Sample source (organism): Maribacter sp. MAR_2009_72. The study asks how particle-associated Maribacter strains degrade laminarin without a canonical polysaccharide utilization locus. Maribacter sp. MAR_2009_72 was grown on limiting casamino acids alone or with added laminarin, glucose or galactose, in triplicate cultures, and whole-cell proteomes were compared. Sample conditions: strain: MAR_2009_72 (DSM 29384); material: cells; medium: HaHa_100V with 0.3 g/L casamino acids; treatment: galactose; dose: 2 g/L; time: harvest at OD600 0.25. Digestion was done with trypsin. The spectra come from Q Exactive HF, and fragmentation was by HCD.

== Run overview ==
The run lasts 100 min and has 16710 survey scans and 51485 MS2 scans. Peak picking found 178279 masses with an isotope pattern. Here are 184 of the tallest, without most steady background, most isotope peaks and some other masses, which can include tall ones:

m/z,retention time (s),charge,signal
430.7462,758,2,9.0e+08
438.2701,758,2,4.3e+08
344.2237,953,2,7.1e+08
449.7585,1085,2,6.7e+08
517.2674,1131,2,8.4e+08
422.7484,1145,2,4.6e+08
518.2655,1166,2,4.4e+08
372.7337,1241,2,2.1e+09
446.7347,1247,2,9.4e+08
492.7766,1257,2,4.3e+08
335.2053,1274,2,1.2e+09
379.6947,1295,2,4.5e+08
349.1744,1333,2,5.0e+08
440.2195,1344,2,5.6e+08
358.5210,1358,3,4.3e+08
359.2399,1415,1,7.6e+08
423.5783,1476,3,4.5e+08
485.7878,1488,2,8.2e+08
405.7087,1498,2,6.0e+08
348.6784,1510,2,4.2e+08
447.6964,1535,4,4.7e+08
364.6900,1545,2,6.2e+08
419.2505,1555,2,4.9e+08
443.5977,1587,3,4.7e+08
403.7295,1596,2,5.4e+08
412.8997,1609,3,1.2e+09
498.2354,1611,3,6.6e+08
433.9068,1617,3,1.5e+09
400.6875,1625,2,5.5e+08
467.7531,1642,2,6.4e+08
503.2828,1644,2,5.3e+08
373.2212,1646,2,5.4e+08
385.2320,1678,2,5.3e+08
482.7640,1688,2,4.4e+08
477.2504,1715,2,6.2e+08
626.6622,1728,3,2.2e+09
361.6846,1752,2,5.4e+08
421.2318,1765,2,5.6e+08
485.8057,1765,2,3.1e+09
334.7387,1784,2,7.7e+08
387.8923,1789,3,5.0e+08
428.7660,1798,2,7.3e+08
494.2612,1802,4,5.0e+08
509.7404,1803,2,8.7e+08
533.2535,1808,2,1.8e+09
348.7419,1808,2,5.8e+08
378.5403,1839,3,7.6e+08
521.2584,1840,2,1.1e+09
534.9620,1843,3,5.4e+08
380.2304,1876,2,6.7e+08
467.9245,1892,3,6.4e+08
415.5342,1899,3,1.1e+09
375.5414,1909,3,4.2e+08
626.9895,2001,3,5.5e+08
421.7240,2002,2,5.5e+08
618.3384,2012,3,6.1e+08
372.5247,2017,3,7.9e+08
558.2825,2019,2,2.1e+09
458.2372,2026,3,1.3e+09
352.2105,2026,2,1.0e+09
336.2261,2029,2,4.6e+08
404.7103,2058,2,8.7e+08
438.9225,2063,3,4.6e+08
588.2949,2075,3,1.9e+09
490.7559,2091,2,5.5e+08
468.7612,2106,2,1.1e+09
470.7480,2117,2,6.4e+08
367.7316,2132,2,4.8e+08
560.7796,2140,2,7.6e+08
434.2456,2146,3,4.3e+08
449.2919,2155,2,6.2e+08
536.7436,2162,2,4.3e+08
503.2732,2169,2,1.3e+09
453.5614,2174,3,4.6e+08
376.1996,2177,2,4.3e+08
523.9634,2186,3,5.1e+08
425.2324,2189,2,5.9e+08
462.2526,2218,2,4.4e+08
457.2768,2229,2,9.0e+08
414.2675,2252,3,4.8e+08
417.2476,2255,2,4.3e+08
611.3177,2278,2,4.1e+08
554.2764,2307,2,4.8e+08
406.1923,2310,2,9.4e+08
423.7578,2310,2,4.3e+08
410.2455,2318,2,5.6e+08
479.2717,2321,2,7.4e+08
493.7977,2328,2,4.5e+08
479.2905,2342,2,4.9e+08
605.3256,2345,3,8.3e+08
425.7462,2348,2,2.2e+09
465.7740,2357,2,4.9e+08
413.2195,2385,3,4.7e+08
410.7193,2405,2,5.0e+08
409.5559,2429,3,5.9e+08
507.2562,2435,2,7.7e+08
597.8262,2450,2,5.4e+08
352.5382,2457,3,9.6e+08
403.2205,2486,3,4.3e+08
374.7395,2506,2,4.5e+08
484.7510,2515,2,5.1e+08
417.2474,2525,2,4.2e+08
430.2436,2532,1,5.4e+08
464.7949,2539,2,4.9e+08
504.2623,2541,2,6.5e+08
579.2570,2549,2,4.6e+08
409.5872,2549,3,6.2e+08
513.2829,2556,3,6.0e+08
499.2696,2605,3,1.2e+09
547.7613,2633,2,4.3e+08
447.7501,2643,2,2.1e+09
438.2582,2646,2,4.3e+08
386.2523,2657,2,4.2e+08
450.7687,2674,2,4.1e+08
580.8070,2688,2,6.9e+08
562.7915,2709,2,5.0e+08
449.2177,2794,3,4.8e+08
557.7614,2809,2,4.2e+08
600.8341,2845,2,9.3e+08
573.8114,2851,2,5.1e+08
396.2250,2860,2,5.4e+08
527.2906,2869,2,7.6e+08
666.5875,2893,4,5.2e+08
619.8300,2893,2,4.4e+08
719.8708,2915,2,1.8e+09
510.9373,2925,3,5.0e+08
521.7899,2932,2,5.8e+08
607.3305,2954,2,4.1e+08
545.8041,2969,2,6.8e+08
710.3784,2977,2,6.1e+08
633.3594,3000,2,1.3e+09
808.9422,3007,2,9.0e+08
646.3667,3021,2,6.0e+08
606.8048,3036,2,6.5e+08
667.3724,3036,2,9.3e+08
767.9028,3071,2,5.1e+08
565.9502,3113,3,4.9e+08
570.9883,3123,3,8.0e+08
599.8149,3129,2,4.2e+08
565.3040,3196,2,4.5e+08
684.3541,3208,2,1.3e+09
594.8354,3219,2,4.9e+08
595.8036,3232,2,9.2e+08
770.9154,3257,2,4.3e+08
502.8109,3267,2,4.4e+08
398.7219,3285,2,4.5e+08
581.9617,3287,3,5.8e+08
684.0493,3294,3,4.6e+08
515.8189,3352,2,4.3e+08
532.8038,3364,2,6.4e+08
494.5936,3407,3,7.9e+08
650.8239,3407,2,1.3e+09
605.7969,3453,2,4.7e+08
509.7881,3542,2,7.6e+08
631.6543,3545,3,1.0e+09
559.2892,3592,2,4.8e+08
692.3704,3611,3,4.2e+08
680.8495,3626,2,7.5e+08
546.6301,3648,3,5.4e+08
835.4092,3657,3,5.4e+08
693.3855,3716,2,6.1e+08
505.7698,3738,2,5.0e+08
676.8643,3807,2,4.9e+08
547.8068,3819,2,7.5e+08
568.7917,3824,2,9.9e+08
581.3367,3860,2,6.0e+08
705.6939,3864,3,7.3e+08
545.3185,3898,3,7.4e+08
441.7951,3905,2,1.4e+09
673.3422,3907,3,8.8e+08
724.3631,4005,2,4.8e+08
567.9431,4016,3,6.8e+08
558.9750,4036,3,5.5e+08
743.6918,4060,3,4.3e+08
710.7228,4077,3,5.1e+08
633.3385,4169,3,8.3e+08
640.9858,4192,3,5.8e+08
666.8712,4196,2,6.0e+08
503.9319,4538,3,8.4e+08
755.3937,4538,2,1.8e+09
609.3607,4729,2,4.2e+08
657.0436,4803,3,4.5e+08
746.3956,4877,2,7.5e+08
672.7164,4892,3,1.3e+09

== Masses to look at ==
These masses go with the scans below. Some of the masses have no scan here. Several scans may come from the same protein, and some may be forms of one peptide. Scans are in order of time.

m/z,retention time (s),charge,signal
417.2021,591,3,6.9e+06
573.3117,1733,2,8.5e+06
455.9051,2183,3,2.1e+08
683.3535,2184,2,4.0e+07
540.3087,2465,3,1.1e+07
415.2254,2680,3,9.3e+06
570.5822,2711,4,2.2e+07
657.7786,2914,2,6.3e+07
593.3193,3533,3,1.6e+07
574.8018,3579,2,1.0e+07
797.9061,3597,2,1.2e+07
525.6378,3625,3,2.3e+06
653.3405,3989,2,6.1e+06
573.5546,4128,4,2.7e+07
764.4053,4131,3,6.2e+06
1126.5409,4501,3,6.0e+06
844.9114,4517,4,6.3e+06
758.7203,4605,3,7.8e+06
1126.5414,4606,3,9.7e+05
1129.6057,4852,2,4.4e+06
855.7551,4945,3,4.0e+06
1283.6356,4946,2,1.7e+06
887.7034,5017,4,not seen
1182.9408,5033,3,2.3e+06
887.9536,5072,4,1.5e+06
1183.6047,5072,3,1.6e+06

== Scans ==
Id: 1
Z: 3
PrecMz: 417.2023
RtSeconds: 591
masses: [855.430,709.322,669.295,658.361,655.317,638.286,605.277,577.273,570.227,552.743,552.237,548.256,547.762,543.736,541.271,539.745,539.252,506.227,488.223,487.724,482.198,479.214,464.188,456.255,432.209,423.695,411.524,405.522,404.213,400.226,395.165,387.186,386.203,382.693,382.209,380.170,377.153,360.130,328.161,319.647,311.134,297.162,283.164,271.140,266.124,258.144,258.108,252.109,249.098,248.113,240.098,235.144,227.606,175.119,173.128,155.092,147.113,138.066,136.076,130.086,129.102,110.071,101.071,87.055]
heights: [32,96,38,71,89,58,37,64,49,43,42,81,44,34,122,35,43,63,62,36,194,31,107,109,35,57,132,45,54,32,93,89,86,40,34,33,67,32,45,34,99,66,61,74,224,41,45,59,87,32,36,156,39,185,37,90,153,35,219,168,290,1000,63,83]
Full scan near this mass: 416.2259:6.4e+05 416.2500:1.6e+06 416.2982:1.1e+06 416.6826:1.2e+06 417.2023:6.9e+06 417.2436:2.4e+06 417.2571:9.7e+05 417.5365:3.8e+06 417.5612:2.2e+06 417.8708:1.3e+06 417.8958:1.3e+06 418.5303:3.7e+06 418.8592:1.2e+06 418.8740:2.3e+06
Leading candidate: (pyro)-QETVYELQEK 0.60; or anything else 0.40
Peak annotations:
147.113,y1
404.213,y3
129.102,y1-H2O
130.086,y1-NH3
258.144,y2-H2O
386.203,y3-H2O
387.186,y3-NH3
411.524,precursor-NH3^3+
101.071,imm(Q)
136.076,imm(Y)

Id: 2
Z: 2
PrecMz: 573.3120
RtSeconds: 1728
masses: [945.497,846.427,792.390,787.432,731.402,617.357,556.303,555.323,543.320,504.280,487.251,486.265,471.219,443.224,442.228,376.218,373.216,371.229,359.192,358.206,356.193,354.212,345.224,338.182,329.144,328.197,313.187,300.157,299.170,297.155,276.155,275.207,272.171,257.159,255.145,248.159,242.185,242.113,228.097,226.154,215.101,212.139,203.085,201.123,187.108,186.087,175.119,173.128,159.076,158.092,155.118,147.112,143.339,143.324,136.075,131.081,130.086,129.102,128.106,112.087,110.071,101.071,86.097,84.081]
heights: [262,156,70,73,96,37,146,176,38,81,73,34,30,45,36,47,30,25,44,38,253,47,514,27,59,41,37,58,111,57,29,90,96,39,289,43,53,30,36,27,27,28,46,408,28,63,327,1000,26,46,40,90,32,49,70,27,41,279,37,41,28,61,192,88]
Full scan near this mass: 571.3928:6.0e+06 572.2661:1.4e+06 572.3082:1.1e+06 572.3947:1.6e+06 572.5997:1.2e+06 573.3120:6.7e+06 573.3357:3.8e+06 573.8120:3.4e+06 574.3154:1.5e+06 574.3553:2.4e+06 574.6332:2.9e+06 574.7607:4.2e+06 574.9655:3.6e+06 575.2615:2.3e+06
Leading candidate: TVVDNIQQTK 0.99
Peak annotations:
147.112,y1
248.159,y2
376.218,y3
504.280,y4
617.357,y5
731.402,y6
846.427,y7
945.497,y8
201.123,b2
129.102,y1-H2O
130.086,y1-NH3
358.206,y3-H2O
359.192,y3-NH3
486.265,y4-H2O
487.251,y4-NH3
173.128,a2
187.108,internal VD-CO
215.101,internal VD
329.144,internal VDN
356.193,internal NIQ
442.228,internal VDNI
471.219,internal DNIQ
84.081,imm(K-NH3)
86.097,imm(L/I)
101.071,imm(Q)

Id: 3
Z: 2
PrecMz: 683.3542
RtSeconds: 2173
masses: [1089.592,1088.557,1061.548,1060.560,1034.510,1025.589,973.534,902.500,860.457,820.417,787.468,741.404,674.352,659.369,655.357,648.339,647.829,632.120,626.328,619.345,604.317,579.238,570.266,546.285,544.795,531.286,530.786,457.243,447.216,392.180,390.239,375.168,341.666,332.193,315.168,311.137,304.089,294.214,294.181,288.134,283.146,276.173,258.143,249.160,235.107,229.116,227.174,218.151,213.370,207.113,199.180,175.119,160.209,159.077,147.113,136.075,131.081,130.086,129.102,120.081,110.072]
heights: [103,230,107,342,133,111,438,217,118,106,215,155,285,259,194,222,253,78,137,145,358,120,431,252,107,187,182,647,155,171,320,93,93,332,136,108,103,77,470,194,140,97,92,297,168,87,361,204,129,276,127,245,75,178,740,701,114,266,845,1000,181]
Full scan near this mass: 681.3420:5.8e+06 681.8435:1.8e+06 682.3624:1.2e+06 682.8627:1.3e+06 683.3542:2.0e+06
Leading candidate: ASFSADKLVDNAK 0.99
Peak annotations:
147.113,y1
218.151,y2
332.193,y3
447.216,y4
546.285,y5
659.369,y6
787.468,y7
902.500,y8
973.534,y9
1060.560,y10
530.786,y10^2+
604.317,y11^2+
647.829,y12^2+
159.077,b2
579.238,b6
820.417,b8
1034.510,b10
129.102,y1-H2O
130.086,y1-NH3
315.168,y3-NH3
288.134,b3-H2O
375.168,b4-H2O
131.081,a2
674.352,precursor-H2O^2+
207.113,internal SF-CO
235.107,internal SF
120.081,imm(F)
531.286,y10^2+ 13C

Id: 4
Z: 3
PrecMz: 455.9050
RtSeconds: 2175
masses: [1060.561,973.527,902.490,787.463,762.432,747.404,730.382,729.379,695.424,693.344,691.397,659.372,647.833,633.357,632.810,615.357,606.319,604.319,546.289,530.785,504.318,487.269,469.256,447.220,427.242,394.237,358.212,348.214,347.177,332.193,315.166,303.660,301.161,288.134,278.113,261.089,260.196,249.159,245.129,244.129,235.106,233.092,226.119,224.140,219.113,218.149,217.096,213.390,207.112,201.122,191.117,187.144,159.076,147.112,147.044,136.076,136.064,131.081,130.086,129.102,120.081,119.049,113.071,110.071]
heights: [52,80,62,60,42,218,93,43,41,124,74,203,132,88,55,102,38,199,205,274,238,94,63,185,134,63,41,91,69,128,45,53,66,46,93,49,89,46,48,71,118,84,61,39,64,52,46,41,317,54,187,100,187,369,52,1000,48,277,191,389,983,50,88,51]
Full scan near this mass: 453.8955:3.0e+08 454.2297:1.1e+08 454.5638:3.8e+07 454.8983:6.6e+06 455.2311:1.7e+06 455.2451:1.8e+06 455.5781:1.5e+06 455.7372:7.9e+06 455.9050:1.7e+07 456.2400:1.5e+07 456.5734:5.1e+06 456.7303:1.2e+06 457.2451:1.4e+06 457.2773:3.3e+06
Same neutral mass as scan 3, in a different charge state and at about the same time. Shared peaks include scan 3's y6, y7, y8, y9, y10, y10^2+, y11^2+ and y12^2+.
Leading candidate: ASFSADKLVDNAK 0.99
Peak annotations:
147.112,y1
218.149,y2
332.193,y3
447.220,y4
546.289,y5
659.372,y6
787.463,y7
394.237,y7^2+
902.490,y8
973.527,y9
487.269,y9^2+
1060.561,y10
530.785,y10^2+
604.319,y11^2+
647.833,y12^2+
159.076,b2
129.102,y1-H2O
130.086,y1-NH3
201.122,y2-NH3
315.166,y3-NH3
288.134,b3-H2O
131.081,a2
207.112,internal SF-CO
217.096,internal SF-H2O
235.106,internal SF
244.129,internal DK
120.081,imm(F)

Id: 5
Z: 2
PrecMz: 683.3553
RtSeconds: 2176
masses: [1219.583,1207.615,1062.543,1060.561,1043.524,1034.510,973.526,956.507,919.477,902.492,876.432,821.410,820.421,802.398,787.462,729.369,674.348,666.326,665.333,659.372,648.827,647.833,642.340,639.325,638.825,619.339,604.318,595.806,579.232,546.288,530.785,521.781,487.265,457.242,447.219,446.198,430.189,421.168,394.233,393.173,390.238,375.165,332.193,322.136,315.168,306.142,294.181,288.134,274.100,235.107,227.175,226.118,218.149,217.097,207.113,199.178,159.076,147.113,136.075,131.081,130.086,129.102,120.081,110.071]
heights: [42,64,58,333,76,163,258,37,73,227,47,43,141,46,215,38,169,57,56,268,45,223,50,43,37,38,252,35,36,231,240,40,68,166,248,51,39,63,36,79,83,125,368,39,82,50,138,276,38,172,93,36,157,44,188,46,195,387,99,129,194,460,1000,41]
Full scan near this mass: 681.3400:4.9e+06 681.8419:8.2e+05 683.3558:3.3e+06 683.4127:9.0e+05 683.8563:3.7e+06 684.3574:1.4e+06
Same precursor as scan 3 and at about the same time. Shared peaks include that scan's y6, y7, y8, y9, y10, y10^2+, y11^2+ and y12^2+.
Leading candidate: ASFSADKLVDNAK 0.99
Peak annotations:
147.113,y1
218.149,y2
332.193,y3
447.219,y4
546.288,y5
659.372,y6
787.462,y7
394.233,y7^2+
902.492,y8
973.526,y9
487.265,y9^2+
1060.561,y10
530.785,y10^2+
1207.615,y11
604.318,y11^2+
647.833,y12^2+
159.076,b2
306.142,b3
393.173,b4
579.232,b6
820.421,b8
919.477,b9
1034.510,b10
1219.583,b12
129.102,y1-H2O
130.086,y1-NH3
315.168,y3-NH3
430.189,y4-NH3
642.340,y6-NH3
956.507,y9-NH3
1043.524,y10-NH3
521.781,y10-H2O^2+
595.806,y11-NH3^2+
638.825,y12-H2O^2+
639.325,y12-NH3^2+
288.134,b3-H2O
375.165,b4-H2O
446.198,b5-H2O
802.398,b8-H2O
131.081,a2
674.348,precursor-H2O^2+
207.113,internal SF-CO
217.097,internal SF-H2O
235.107,internal SF
274.100,internal SAD
322.136,internal SFS
421.168,internal FSAD
120.081,imm(F)

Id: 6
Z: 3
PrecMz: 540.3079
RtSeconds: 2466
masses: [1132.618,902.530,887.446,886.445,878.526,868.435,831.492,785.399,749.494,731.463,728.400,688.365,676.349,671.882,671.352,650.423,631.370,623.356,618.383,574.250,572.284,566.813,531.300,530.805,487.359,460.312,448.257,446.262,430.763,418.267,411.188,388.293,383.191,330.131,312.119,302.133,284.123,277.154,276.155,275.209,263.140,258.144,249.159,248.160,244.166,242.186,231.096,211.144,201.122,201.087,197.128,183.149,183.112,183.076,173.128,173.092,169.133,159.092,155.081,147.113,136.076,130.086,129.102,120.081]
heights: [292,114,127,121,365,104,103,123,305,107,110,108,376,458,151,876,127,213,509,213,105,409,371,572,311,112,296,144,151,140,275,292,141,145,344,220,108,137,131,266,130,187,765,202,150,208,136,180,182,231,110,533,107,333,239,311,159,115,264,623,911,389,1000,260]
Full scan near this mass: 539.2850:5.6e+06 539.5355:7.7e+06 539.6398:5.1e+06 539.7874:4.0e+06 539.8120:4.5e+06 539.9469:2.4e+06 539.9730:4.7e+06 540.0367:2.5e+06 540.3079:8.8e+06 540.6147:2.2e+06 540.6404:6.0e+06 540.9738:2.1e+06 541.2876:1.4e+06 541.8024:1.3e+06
Leading candidate: YIPITEASIKEQVK 0.99
Peak annotations:
147.113,y1
631.370,y5
831.492,y7
902.530,y8
1132.618,y10
566.813,y10^2+
623.356,y11^2+
671.882,y12^2+
448.257,y12^3+
277.154,b2
129.102,y1-H2O
130.086,y1-NH3
249.159,a2
284.123,internal TEA-H2O
302.133,internal TEA
136.076,imm(Y)

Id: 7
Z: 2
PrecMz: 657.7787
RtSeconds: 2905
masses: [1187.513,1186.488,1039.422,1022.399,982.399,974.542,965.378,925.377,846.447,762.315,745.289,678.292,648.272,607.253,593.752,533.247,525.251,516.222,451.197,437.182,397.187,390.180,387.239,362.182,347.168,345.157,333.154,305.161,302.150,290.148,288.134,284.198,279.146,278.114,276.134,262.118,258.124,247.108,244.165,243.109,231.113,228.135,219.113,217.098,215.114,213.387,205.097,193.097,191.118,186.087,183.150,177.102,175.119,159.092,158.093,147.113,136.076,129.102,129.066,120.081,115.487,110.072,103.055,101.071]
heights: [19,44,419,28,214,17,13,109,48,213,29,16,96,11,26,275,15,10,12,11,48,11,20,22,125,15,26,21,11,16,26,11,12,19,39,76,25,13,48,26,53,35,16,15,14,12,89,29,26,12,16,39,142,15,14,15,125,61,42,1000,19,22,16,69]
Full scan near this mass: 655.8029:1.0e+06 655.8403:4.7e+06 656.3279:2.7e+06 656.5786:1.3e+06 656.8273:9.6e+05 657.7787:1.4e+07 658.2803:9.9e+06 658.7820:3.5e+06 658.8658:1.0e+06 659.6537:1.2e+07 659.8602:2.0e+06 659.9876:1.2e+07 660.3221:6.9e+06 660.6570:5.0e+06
Leading candidate: GAFGGYNDWGDR 0.99
Peak annotations:
175.119,y1
290.148,y2
347.168,y3
533.247,y4
648.272,y5
762.315,y6
925.377,y7
982.399,y8
1039.422,y9
1186.488,y10
593.752,y10^2+
129.066,b2
276.134,b3
333.154,b4
390.180,b5
158.093,y1-NH3
516.222,y4-NH3
745.289,y6-NH3
965.378,y8-NH3
1022.399,y9-NH3
258.124,b3-H2O
101.071,a2
305.161,a4
362.182,a5
177.102,internal FG-CO
191.118,internal AF-CO
205.097,internal FG
219.113,internal AF
262.118,internal FGG
278.114,internal YN
120.081,imm(F)
136.076,imm(Y)
159.092,imm(W)

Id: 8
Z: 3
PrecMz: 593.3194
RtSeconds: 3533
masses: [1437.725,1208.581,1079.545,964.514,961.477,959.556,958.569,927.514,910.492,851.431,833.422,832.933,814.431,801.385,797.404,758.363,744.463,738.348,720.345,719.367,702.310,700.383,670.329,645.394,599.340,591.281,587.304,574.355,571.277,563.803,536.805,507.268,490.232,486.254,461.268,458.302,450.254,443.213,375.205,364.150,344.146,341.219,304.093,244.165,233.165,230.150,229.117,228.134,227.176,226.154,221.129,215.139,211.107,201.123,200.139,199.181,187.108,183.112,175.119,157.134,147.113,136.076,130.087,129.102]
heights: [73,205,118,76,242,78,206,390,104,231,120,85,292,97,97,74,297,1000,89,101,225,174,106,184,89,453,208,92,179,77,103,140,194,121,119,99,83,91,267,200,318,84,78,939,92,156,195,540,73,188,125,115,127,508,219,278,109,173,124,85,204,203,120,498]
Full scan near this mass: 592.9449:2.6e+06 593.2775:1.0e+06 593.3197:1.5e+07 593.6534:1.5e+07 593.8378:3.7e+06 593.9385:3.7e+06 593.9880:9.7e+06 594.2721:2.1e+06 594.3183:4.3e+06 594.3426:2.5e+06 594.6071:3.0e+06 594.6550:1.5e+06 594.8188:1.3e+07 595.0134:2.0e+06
Leading candidate: INITKEDLIFTDMPK 0.99
Peak annotations:
147.113,y1
244.165,y2
375.205,y3
490.232,y4
591.281,y5
738.348,y6
851.431,y7
964.514,y8
1079.545,y9
1208.581,y10
1437.725,y12
719.367,y12^2+
832.933,y14^2+
228.134,b2
341.219,b3
814.431,b7
927.514,b8
129.102,y1-H2O
130.087,y1-NH3
226.154,y2-H2O
720.345,y6-H2O
833.422,y7-H2O
211.107,b2-NH3
797.404,b7-NH3
910.492,b8-NH3
200.139,a2
199.181,internal LI-CO
201.123,internal DL-CO
215.139,internal IT
227.176,internal LI
229.117,internal DL
230.150,internal TK
364.150,internal FTD
486.254,internal KEDL

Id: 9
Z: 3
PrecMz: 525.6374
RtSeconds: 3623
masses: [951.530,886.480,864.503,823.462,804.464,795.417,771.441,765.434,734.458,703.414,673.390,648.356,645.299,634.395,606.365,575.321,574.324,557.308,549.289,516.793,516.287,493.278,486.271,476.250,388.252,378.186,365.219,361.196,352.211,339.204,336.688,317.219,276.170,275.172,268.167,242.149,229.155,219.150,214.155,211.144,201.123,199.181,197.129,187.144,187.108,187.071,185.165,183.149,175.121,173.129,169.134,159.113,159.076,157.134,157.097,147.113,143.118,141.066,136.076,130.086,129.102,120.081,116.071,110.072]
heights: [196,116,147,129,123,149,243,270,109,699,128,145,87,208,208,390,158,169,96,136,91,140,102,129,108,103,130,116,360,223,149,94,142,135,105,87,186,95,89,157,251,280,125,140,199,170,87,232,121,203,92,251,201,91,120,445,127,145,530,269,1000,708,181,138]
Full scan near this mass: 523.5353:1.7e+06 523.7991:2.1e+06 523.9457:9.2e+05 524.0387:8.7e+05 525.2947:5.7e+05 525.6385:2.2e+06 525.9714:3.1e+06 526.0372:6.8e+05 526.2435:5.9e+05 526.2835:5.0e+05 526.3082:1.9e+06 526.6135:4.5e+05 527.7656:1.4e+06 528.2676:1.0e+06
Leading candidate: GEFKLPVTPLQFAK 0.99
Peak annotations:
147.113,y1
365.219,y3
493.278,y4
606.365,y5
703.414,y6
352.211,y6^2+
804.464,y7
187.071,b2
575.321,b5
336.688,b6^2+
771.441,b7
129.102,y1-H2O
130.086,y1-NH3
201.123,y2-NH3
476.250,y4-NH3
557.308,b5-H2O
951.530,b9-H2O
159.076,a2
339.204,internal PLQ
486.271,internal PLQF
120.081,imm(F)

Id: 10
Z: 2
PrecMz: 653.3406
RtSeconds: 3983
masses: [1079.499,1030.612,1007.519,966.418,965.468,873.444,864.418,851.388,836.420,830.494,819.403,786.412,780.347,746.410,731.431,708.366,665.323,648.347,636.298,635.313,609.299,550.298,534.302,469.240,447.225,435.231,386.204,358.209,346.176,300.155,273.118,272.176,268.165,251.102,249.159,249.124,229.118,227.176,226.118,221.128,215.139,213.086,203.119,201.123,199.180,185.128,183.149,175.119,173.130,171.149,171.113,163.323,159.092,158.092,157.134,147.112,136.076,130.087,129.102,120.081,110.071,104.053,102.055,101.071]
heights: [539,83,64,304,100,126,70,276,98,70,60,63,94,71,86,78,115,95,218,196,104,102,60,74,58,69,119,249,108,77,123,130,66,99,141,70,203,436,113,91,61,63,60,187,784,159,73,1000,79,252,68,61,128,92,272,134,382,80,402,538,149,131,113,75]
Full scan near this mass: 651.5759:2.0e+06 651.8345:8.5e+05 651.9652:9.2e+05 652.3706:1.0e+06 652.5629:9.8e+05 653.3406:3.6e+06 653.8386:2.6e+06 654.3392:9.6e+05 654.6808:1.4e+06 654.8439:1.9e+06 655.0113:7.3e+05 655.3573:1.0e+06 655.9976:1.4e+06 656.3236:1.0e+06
Leading candidate: IILDADDDIFR 0.99
Peak annotations:
175.119,y1
550.298,y4
665.323,y5
780.347,y6
851.388,y7
966.418,y8
1079.499,y9
227.176,b2
158.092,y1-NH3
199.180,a2
201.123,internal LD-CO
229.118,internal LD
300.155,internal LDA
120.081,imm(F)

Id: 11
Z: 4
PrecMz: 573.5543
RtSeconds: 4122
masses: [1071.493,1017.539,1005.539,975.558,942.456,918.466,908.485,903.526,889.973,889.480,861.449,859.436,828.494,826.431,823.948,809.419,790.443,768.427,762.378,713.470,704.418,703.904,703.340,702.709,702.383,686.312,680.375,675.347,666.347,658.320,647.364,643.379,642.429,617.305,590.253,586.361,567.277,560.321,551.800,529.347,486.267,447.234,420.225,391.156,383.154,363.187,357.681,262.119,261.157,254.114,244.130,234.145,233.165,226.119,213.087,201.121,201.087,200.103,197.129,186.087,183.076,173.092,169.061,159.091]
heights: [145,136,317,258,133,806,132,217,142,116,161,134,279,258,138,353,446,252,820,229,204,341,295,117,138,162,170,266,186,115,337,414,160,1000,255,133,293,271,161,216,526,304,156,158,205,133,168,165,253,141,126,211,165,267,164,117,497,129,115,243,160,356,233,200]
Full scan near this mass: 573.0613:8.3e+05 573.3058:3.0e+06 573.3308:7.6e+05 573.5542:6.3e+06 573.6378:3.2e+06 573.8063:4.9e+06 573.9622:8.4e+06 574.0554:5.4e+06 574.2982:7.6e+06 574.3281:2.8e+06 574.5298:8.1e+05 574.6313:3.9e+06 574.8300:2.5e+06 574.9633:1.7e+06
Leading candidate: EAAELNQELFDKLFGPDKVK 0.90
Peak annotations:
586.361,y5
643.379,y6
790.443,y7
903.526,y8
647.364,y11^2+
703.904,y12^2+
768.427,y13^2+
889.480,y15^2+
201.087,b2
823.948,y14-NH3^2+
183.076,b2-H2O
254.114,b3-H2O
383.154,b4-H2O
173.092,a2
244.130,a3
Further peaks fit a co-eluting peptide: ATFDALLQLR (2+, m/z 574.33): y4 529.347, y5 642.429, y6 713.470, y7 828.494, y8 975.558

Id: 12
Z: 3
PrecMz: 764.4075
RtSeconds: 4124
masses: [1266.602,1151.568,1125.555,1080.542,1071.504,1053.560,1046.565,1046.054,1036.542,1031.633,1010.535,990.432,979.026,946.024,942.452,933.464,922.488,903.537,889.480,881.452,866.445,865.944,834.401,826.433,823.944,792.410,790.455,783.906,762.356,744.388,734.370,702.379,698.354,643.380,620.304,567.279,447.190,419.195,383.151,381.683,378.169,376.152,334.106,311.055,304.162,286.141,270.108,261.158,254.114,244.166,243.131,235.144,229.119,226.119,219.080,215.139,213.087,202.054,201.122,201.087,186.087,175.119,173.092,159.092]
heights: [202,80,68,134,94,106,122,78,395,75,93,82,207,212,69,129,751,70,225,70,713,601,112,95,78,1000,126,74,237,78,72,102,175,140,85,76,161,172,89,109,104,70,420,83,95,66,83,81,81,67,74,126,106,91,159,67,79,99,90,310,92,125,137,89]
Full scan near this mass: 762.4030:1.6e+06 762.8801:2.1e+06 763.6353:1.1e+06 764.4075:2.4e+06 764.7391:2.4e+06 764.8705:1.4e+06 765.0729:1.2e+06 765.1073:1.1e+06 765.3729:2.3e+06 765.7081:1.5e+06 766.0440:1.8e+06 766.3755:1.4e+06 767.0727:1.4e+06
Same neutral mass as scan 11, at another charge and at about the same time. Recurring here: scan 11's b2, y6, y7, y8 and y15^2+.
Leading candidate: EAAELNQELFDKLFGPDKVK 0.90
Peak annotations:
643.380,y6
790.455,y7
903.537,y8
1031.633,y9
889.480,y15^2+
946.024,y16^2+
1010.535,y17^2+
1046.054,y18^2+
201.087,b2
823.944,y14-NH3^2+
254.114,b3-H2O
383.151,b4-H2O
173.092,a2
1046.565,y18^2+ 13C

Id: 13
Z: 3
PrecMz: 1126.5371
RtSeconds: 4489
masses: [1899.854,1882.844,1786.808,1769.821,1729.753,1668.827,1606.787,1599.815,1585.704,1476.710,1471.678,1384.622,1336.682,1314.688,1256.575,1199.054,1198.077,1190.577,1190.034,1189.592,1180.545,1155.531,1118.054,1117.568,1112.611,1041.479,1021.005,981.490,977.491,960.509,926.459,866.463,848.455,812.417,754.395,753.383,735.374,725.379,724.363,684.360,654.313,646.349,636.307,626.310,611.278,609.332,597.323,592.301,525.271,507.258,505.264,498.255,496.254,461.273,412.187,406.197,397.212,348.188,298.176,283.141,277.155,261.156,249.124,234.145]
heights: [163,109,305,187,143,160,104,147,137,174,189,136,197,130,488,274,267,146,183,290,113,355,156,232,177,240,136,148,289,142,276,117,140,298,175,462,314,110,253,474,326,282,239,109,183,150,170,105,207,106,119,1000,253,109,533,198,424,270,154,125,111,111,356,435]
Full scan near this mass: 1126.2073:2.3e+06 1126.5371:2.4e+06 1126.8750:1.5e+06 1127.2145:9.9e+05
Leading candidate: TFYLEVLDPQGNVLGGSNSQTNDNGASVTYSK with an M+2 precursor 0.85; or TFYLEVLDPQGN(deam)VLGGSNSQTNDNGASVTYSK with an M+1 precursor 0.10
Either deamidation, or the instrument picked a heavier isotope.
Peak annotations for the first candidate:
234.145,y2
397.212,y3
498.255,y4
597.323,y5
684.360,y6
812.417,y8
926.459,y9
1041.479,y10
1155.531,y11
1256.575,y12
1384.622,y13
1471.678,y14
1585.704,y15
1729.753,y17
1786.808,y18
1899.854,y19
1198.077,y24^2+
249.124,b2
412.187,b3
525.271,b4
654.313,b5
753.383,b6
866.463,b7
981.490,b8
1882.844,y19-NH3
507.258,b4-H2O
636.307,b5-H2O
735.374,b6-H2O
848.455,b7-H2O
1189.592,b10-NH3
277.155,internal YL
283.141,internal PQG
406.197,internal YLE
496.254,internal PQGNV
505.264,internal YLEV
609.332,internal PQGNVL

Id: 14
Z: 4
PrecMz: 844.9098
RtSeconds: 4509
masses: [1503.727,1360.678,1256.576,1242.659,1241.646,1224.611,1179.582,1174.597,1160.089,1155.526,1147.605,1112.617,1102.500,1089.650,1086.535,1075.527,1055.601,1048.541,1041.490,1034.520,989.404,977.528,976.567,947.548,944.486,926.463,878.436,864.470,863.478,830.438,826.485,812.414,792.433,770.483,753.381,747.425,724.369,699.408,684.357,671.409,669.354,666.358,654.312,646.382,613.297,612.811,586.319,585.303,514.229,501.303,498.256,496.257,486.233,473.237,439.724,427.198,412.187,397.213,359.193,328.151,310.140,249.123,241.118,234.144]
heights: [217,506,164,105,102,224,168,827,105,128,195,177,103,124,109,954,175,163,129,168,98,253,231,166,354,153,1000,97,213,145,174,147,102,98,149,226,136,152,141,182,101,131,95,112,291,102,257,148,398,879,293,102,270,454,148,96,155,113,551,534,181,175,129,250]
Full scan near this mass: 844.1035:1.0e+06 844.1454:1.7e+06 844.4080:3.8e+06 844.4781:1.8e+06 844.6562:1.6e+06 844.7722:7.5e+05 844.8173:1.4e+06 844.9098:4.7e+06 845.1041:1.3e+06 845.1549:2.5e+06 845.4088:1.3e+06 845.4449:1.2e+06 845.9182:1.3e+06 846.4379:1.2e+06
Leading candidate: TFYLEVLDPQGNVLGGSNSQTNDNGASVTYSK with an M+1 precursor 0.80; or anything else 0.20
Peak annotations:
234.144,y2
397.213,y3
498.256,y4
684.357,y6
812.414,y8
926.463,y9
1041.490,y10
1155.526,y11
1256.576,y12
249.123,b2
412.187,b3
654.312,b5
753.381,b6
241.118,y4-NH3^2+

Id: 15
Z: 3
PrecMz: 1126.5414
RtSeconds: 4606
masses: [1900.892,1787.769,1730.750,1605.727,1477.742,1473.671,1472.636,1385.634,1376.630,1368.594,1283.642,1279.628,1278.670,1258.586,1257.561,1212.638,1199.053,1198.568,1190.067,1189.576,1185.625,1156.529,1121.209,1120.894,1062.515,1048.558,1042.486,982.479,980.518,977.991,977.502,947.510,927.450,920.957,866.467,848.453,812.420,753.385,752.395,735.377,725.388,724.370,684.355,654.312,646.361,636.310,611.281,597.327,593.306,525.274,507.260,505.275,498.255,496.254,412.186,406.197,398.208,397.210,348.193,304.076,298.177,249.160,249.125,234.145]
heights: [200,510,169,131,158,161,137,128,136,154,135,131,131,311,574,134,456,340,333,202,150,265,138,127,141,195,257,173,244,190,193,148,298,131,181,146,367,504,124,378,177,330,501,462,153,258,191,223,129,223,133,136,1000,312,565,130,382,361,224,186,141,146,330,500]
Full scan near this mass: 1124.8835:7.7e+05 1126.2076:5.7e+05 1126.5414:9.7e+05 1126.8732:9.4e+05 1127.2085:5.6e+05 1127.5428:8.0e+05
Leading candidate: TFYLEVLDPQGNVLGGSNSQTNDN(deam)GASVTYSK with an M+1 precursor 0.90
Peak annotations:
234.145,y2
397.210,y3
498.255,y4
597.327,y5
684.355,y6
812.420,y8
927.450,y9
1042.486,y10
1156.529,y11
1257.561,y12
1385.634,y13
1472.636,y14
1730.750,y17
1787.769,y18
1198.568,y24^2+
249.125,b2
412.186,b3
525.274,b4
654.312,b5
753.385,b6
866.467,b7
1368.594,y13-NH3
507.260,b4-H2O
636.310,b5-H2O
735.377,b6-H2O
848.453,b7-H2O
1189.576,b10-NH3
725.388,a6
406.197,internal YLE
496.254,internal PQGNV

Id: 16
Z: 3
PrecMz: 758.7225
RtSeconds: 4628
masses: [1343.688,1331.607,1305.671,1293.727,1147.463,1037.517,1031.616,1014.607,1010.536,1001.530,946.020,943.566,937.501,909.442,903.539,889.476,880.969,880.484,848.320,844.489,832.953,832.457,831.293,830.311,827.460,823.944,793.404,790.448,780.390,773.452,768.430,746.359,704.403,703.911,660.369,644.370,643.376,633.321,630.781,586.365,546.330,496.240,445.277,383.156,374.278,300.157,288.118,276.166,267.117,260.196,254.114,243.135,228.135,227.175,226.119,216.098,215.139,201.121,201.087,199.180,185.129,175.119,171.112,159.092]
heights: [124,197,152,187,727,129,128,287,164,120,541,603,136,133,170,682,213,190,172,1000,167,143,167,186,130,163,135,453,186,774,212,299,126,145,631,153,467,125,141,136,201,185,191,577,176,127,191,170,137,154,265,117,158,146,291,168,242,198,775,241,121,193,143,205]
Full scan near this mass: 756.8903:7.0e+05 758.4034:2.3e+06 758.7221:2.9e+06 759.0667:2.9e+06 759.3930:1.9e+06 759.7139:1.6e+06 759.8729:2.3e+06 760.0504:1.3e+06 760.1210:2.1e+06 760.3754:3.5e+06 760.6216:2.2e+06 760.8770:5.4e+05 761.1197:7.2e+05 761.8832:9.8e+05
Leading candidate: unidentified

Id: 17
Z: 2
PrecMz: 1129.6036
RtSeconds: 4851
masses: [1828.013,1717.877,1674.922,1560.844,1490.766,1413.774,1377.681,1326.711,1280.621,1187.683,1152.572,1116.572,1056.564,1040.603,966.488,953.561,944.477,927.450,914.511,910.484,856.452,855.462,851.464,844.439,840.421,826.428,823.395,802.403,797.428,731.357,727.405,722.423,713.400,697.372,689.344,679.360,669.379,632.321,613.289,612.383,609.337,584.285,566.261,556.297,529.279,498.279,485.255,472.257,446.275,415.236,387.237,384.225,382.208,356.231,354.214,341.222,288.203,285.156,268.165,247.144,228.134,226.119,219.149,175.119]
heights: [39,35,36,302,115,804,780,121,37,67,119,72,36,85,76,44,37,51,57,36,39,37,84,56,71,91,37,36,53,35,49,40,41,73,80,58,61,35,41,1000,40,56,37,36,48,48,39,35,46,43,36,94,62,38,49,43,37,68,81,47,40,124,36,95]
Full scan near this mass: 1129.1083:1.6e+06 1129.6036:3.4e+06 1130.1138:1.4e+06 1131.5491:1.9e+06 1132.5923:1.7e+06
Leading candidate: LAMGGPGLFPEFSILDPQVIR with an M+1 precursor 0.99
Peak annotations:
175.119,y1
288.203,y2
612.383,y5
727.405,y6
1040.603,y9
1187.683,y10
1413.774,y12
1560.844,y13
1828.013,y16
914.511,y16^2+
584.285,b7
697.372,b8
844.439,b9
679.360,b8-H2O
826.428,b9-H2O
669.379,a8
226.119,internal PQ
228.134,internal QV
268.165,internal PGL
415.236,internal PGLF

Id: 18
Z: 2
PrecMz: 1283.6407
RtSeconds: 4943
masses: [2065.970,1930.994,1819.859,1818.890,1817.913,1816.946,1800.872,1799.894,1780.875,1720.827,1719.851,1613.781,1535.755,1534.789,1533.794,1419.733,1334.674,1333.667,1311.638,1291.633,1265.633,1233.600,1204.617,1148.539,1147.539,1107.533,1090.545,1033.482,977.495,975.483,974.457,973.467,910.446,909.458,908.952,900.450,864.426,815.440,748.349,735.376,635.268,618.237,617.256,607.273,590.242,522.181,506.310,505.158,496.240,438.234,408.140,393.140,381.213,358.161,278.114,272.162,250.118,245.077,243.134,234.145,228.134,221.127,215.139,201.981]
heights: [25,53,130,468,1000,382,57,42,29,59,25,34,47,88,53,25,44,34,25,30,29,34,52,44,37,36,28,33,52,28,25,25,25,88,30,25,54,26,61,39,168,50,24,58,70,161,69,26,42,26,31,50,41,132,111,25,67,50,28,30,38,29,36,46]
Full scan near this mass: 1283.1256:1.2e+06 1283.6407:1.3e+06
Leading candidate: NYDELIPGESIEN(deam)LIENDFLAR with an M+1 precursor 0.60; or NYDELIPGESIENLIENDFLAR with an M+2 precursor 0.30
Either deamidation, or the instrument picked a heavier isotope.
Peak annotations for the first candidate:
506.310,y4
735.376,y6
864.426,y7
977.495,y8
1334.674,y11
1534.789,y13
1720.827,y15
1817.913,y16
909.458,y16^2+
1930.994,y17
278.114,b2
393.140,b3
522.181,b4
635.268,b5
748.349,b6
1799.894,y16-H2O
1800.872,y16-NH3
900.450,y16-H2O^2+
505.158,b4-NH3
617.256,b5-H2O
618.237,b5-NH3
250.118,a2
607.273,a5
215.139,internal EL-CO
243.134,internal EL
245.077,internal DE
358.161,internal DEL
408.140,internal YDE

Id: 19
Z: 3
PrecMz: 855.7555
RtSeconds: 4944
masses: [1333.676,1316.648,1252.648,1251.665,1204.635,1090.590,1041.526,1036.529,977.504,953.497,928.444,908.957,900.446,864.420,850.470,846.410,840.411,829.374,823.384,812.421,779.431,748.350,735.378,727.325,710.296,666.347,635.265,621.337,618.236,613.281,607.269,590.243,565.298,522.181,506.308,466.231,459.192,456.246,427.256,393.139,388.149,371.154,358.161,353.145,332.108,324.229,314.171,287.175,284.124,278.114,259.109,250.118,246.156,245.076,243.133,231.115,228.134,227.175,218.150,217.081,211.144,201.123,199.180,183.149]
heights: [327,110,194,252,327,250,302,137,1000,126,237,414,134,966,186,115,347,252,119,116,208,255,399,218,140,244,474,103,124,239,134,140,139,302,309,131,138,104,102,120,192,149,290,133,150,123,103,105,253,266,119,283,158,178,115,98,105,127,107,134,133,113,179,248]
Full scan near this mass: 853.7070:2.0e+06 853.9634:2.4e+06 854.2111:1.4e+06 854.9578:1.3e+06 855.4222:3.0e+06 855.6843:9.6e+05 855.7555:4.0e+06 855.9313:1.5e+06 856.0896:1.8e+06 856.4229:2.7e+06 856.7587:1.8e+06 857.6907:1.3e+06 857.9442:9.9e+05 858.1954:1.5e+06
Leading candidate: NYDELIPGESIENLIENDFLAR with an M+1 precursor 0.99
Peak annotations:
246.156,y2
506.308,y4
621.337,y5
735.378,y6
864.420,y7
977.504,y8
1090.590,y9
1204.635,y10
1333.676,y11
908.957,y16^2+
278.114,b2
393.139,b3
522.181,b4
635.265,b5
748.350,b6
846.410,y7-H2O
1316.648,y11-NH3
900.446,y16-NH3^2+
618.236,b5-NH3
250.118,a2
607.269,a5
183.149,internal IP-CO
199.180,internal LI-CO
201.123,internal SI
211.144,internal IP
217.081,internal ES
227.175,internal LI
228.134,internal NL
243.133,internal EL
245.076,internal DE
284.124,internal PGE
324.229,internal LIP
358.161,internal DEL
371.154,internal PGES
613.281,internal PGESIE

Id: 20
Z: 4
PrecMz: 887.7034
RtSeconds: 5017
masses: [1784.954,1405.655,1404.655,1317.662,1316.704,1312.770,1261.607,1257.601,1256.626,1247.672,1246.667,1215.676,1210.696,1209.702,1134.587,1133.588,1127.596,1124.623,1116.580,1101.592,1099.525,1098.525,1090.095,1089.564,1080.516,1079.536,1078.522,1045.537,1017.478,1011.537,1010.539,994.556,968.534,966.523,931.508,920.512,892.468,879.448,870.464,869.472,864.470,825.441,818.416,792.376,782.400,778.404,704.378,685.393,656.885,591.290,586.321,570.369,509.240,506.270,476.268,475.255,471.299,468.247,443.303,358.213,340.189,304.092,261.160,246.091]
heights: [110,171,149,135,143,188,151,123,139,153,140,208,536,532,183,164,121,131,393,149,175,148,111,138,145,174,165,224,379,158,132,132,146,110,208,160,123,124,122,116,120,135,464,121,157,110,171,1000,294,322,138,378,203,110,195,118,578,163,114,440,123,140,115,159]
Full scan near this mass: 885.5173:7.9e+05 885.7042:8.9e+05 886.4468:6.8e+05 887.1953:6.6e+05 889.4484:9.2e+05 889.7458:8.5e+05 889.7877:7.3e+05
Leading candidate: unassigned

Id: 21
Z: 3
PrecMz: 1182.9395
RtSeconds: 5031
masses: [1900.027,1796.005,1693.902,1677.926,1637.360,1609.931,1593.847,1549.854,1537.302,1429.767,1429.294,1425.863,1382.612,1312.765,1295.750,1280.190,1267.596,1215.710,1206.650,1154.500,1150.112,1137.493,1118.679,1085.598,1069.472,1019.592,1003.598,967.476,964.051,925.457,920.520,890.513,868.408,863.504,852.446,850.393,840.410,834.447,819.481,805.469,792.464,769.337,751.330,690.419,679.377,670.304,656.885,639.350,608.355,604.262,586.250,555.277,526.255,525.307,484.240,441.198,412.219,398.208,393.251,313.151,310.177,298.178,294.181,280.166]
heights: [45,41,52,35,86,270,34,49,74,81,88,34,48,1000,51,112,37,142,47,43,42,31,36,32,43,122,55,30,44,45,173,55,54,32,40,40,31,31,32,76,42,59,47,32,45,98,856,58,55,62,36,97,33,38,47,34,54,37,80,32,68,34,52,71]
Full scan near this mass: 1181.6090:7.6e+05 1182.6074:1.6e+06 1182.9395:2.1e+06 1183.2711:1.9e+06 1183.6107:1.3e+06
Leading candidate: EIESYFVDNGIDPTGLGEPSLPPVVGALANALYK with an M+1 precursor 0.90
Peak annotations:
310.177,y2
679.377,y6
792.464,y7
863.504,y8
920.520,y9
1019.592,y10
1215.710,y12
608.355,y12^2+
1312.765,y13
656.885,y13^2+
1609.931,y16
805.469,y16^2+
1796.005,y18
769.337,b6
868.408,b7
1154.500,b10
1267.596,b11
1382.612,b12
1295.750,y13-NH3
441.198,b4-H2O
604.262,b5-H2O
751.330,b6-H2O
850.393,b7-H2O
840.410,a7
280.166,internal PSL-H2O
294.181,internal PPV
298.178,internal PSL
393.251,internal PPVV
555.277,internal PTGLGE

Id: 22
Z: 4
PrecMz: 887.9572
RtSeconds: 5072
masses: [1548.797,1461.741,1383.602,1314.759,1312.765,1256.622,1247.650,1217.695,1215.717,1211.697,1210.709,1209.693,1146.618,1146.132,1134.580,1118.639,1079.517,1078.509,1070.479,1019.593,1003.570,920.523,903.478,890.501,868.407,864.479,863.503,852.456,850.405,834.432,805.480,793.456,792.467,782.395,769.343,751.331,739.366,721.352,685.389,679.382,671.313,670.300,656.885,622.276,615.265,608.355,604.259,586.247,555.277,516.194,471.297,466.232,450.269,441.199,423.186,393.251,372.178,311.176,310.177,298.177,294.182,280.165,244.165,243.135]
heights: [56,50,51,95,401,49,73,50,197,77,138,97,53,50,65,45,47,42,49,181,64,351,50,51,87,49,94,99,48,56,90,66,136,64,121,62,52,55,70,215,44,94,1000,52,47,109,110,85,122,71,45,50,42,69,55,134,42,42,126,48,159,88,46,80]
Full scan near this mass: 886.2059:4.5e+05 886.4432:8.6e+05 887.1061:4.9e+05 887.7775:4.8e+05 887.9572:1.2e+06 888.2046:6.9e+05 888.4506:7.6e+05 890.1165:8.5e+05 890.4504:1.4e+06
Leading candidate: EIESYFVDN(deam)GIDPTGLGEPSLPPVVGALANALYK with an M+2 precursor 0.80; or EIESYFVDNGIDPTGLGEPSLPPVVGALANALYK with an M+3 precursor 0.05
Either deamidation, or the instrument picked a heavier isotope.
Peak annotations for the first candidate:
310.177,y2
679.382,y6
792.467,y7
863.503,y8
920.523,y9
1019.593,y10
1215.717,y12
608.355,y12^2+
1312.765,y13
656.885,y13^2+
805.480,y16^2+
243.135,b2
372.178,b3
622.276,b5
769.343,b6
868.407,b7
1383.602,b12
441.199,b4-H2O
604.259,b5-H2O
751.331,b6-H2O
850.405,b7-H2O
280.165,internal PSL-H2O
294.182,internal PPV
298.177,internal PSL
393.251,internal PPVV
555.277,internal PTGLGE

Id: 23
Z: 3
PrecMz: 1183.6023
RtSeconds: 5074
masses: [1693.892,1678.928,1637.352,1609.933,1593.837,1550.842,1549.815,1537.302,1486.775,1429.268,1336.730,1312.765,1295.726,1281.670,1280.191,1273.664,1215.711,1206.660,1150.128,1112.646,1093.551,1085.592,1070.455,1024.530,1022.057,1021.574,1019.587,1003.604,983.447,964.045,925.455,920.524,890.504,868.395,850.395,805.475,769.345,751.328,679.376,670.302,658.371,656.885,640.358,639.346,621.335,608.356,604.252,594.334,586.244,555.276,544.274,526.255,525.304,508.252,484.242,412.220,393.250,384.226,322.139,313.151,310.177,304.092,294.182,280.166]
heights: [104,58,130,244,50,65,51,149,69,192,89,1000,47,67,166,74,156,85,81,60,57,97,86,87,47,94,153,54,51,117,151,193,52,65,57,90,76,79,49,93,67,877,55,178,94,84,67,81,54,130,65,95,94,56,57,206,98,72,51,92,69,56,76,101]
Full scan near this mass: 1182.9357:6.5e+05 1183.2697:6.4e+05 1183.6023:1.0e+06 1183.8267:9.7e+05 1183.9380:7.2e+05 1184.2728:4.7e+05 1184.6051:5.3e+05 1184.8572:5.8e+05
Leading candidate: EIESYFVDN(deam)GIDPTGLGEPSLPPVVGALANALYK with an M+2 precursor 0.85; or anything else 0.15
Peak annotations:
310.177,y2
679.376,y6
920.524,y9
1019.587,y10
1215.711,y12
608.356,y12^2+
1312.765,y13
656.885,y13^2+
1609.933,y16
805.475,y16^2+
769.345,b6
868.395,b7
983.447,b8
1295.726,y13-NH3
1273.664,y26-H2O^2+
604.252,b5-H2O
751.328,b6-H2O
850.395,b7-H2O
294.182,internal PPV
393.250,internal PPVV
555.276,internal PTGLGE

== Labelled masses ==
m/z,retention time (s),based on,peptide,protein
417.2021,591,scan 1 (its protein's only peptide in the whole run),(pyro)-QETVYELQEK (uncertain),"DEAD/DEAH box helicase (A0A223VBS4), if the peptide is right (rests on one peptide)"
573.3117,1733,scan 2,TVVDNIQQTK,-
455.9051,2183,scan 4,ASFSADKLVDNAK,-
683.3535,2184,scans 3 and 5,ASFSADKLVDNAK,-
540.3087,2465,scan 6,YIPITEASIKEQVK,-
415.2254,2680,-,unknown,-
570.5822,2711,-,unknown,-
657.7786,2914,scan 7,GAFGGYNDWGDR,-
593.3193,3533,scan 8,INITKEDLIFTDMPK,-
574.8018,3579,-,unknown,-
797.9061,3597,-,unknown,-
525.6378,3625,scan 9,GEFKLPVTPLQFAK,-
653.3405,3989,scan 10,IILDADDDIFR,-
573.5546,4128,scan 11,EAAELNQELFDKLFGPDKVK,-
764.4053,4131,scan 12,EAAELNQELFDKLFGPDKVK,-
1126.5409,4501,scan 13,TFYLEVLDPQGNVLGGSNSQTNDNGASVTYSK with an M+2 precursor,-
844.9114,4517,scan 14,TFYLEVLDPQGNVLGGSNSQTNDNGASVTYSK with an M+1 precursor (uncertain),-
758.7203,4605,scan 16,unknown,-
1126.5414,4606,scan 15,TFYLEVLDPQGNVLGGSNSQTNDN(deam)GASVTYSK with an M+1 precursor,-
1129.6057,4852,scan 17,LAMGGPGLFPEFSILDPQVIR with an M+1 precursor,-
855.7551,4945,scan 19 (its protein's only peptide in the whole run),NYDELIPGESIENLIENDFLAR with an M+1 precursor,DEAD/DEAH box helicase (A0A223VBS4) (rests on one peptide)
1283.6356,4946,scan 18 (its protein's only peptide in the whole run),NYDELIPGESIEN(deam)LIENDFLAR with an M+1 precursor (uncertain),DEAD/DEAH box helicase (A0A223VBS4) (rests on one peptide)
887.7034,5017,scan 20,unknown,-
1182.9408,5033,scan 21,EIESYFVDNGIDPTGLGEPSLPPVVGALANALYK with an M+1 precursor,-
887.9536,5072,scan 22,EIESYFVDN(deam)GIDPTGLGEPSLPPVVGALANALYK with an M+2 precursor (uncertain),-
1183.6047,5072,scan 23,EIESYFVDN(deam)GIDPTGLGEPSLPPVVGALANALYK with an M+2 precursor,-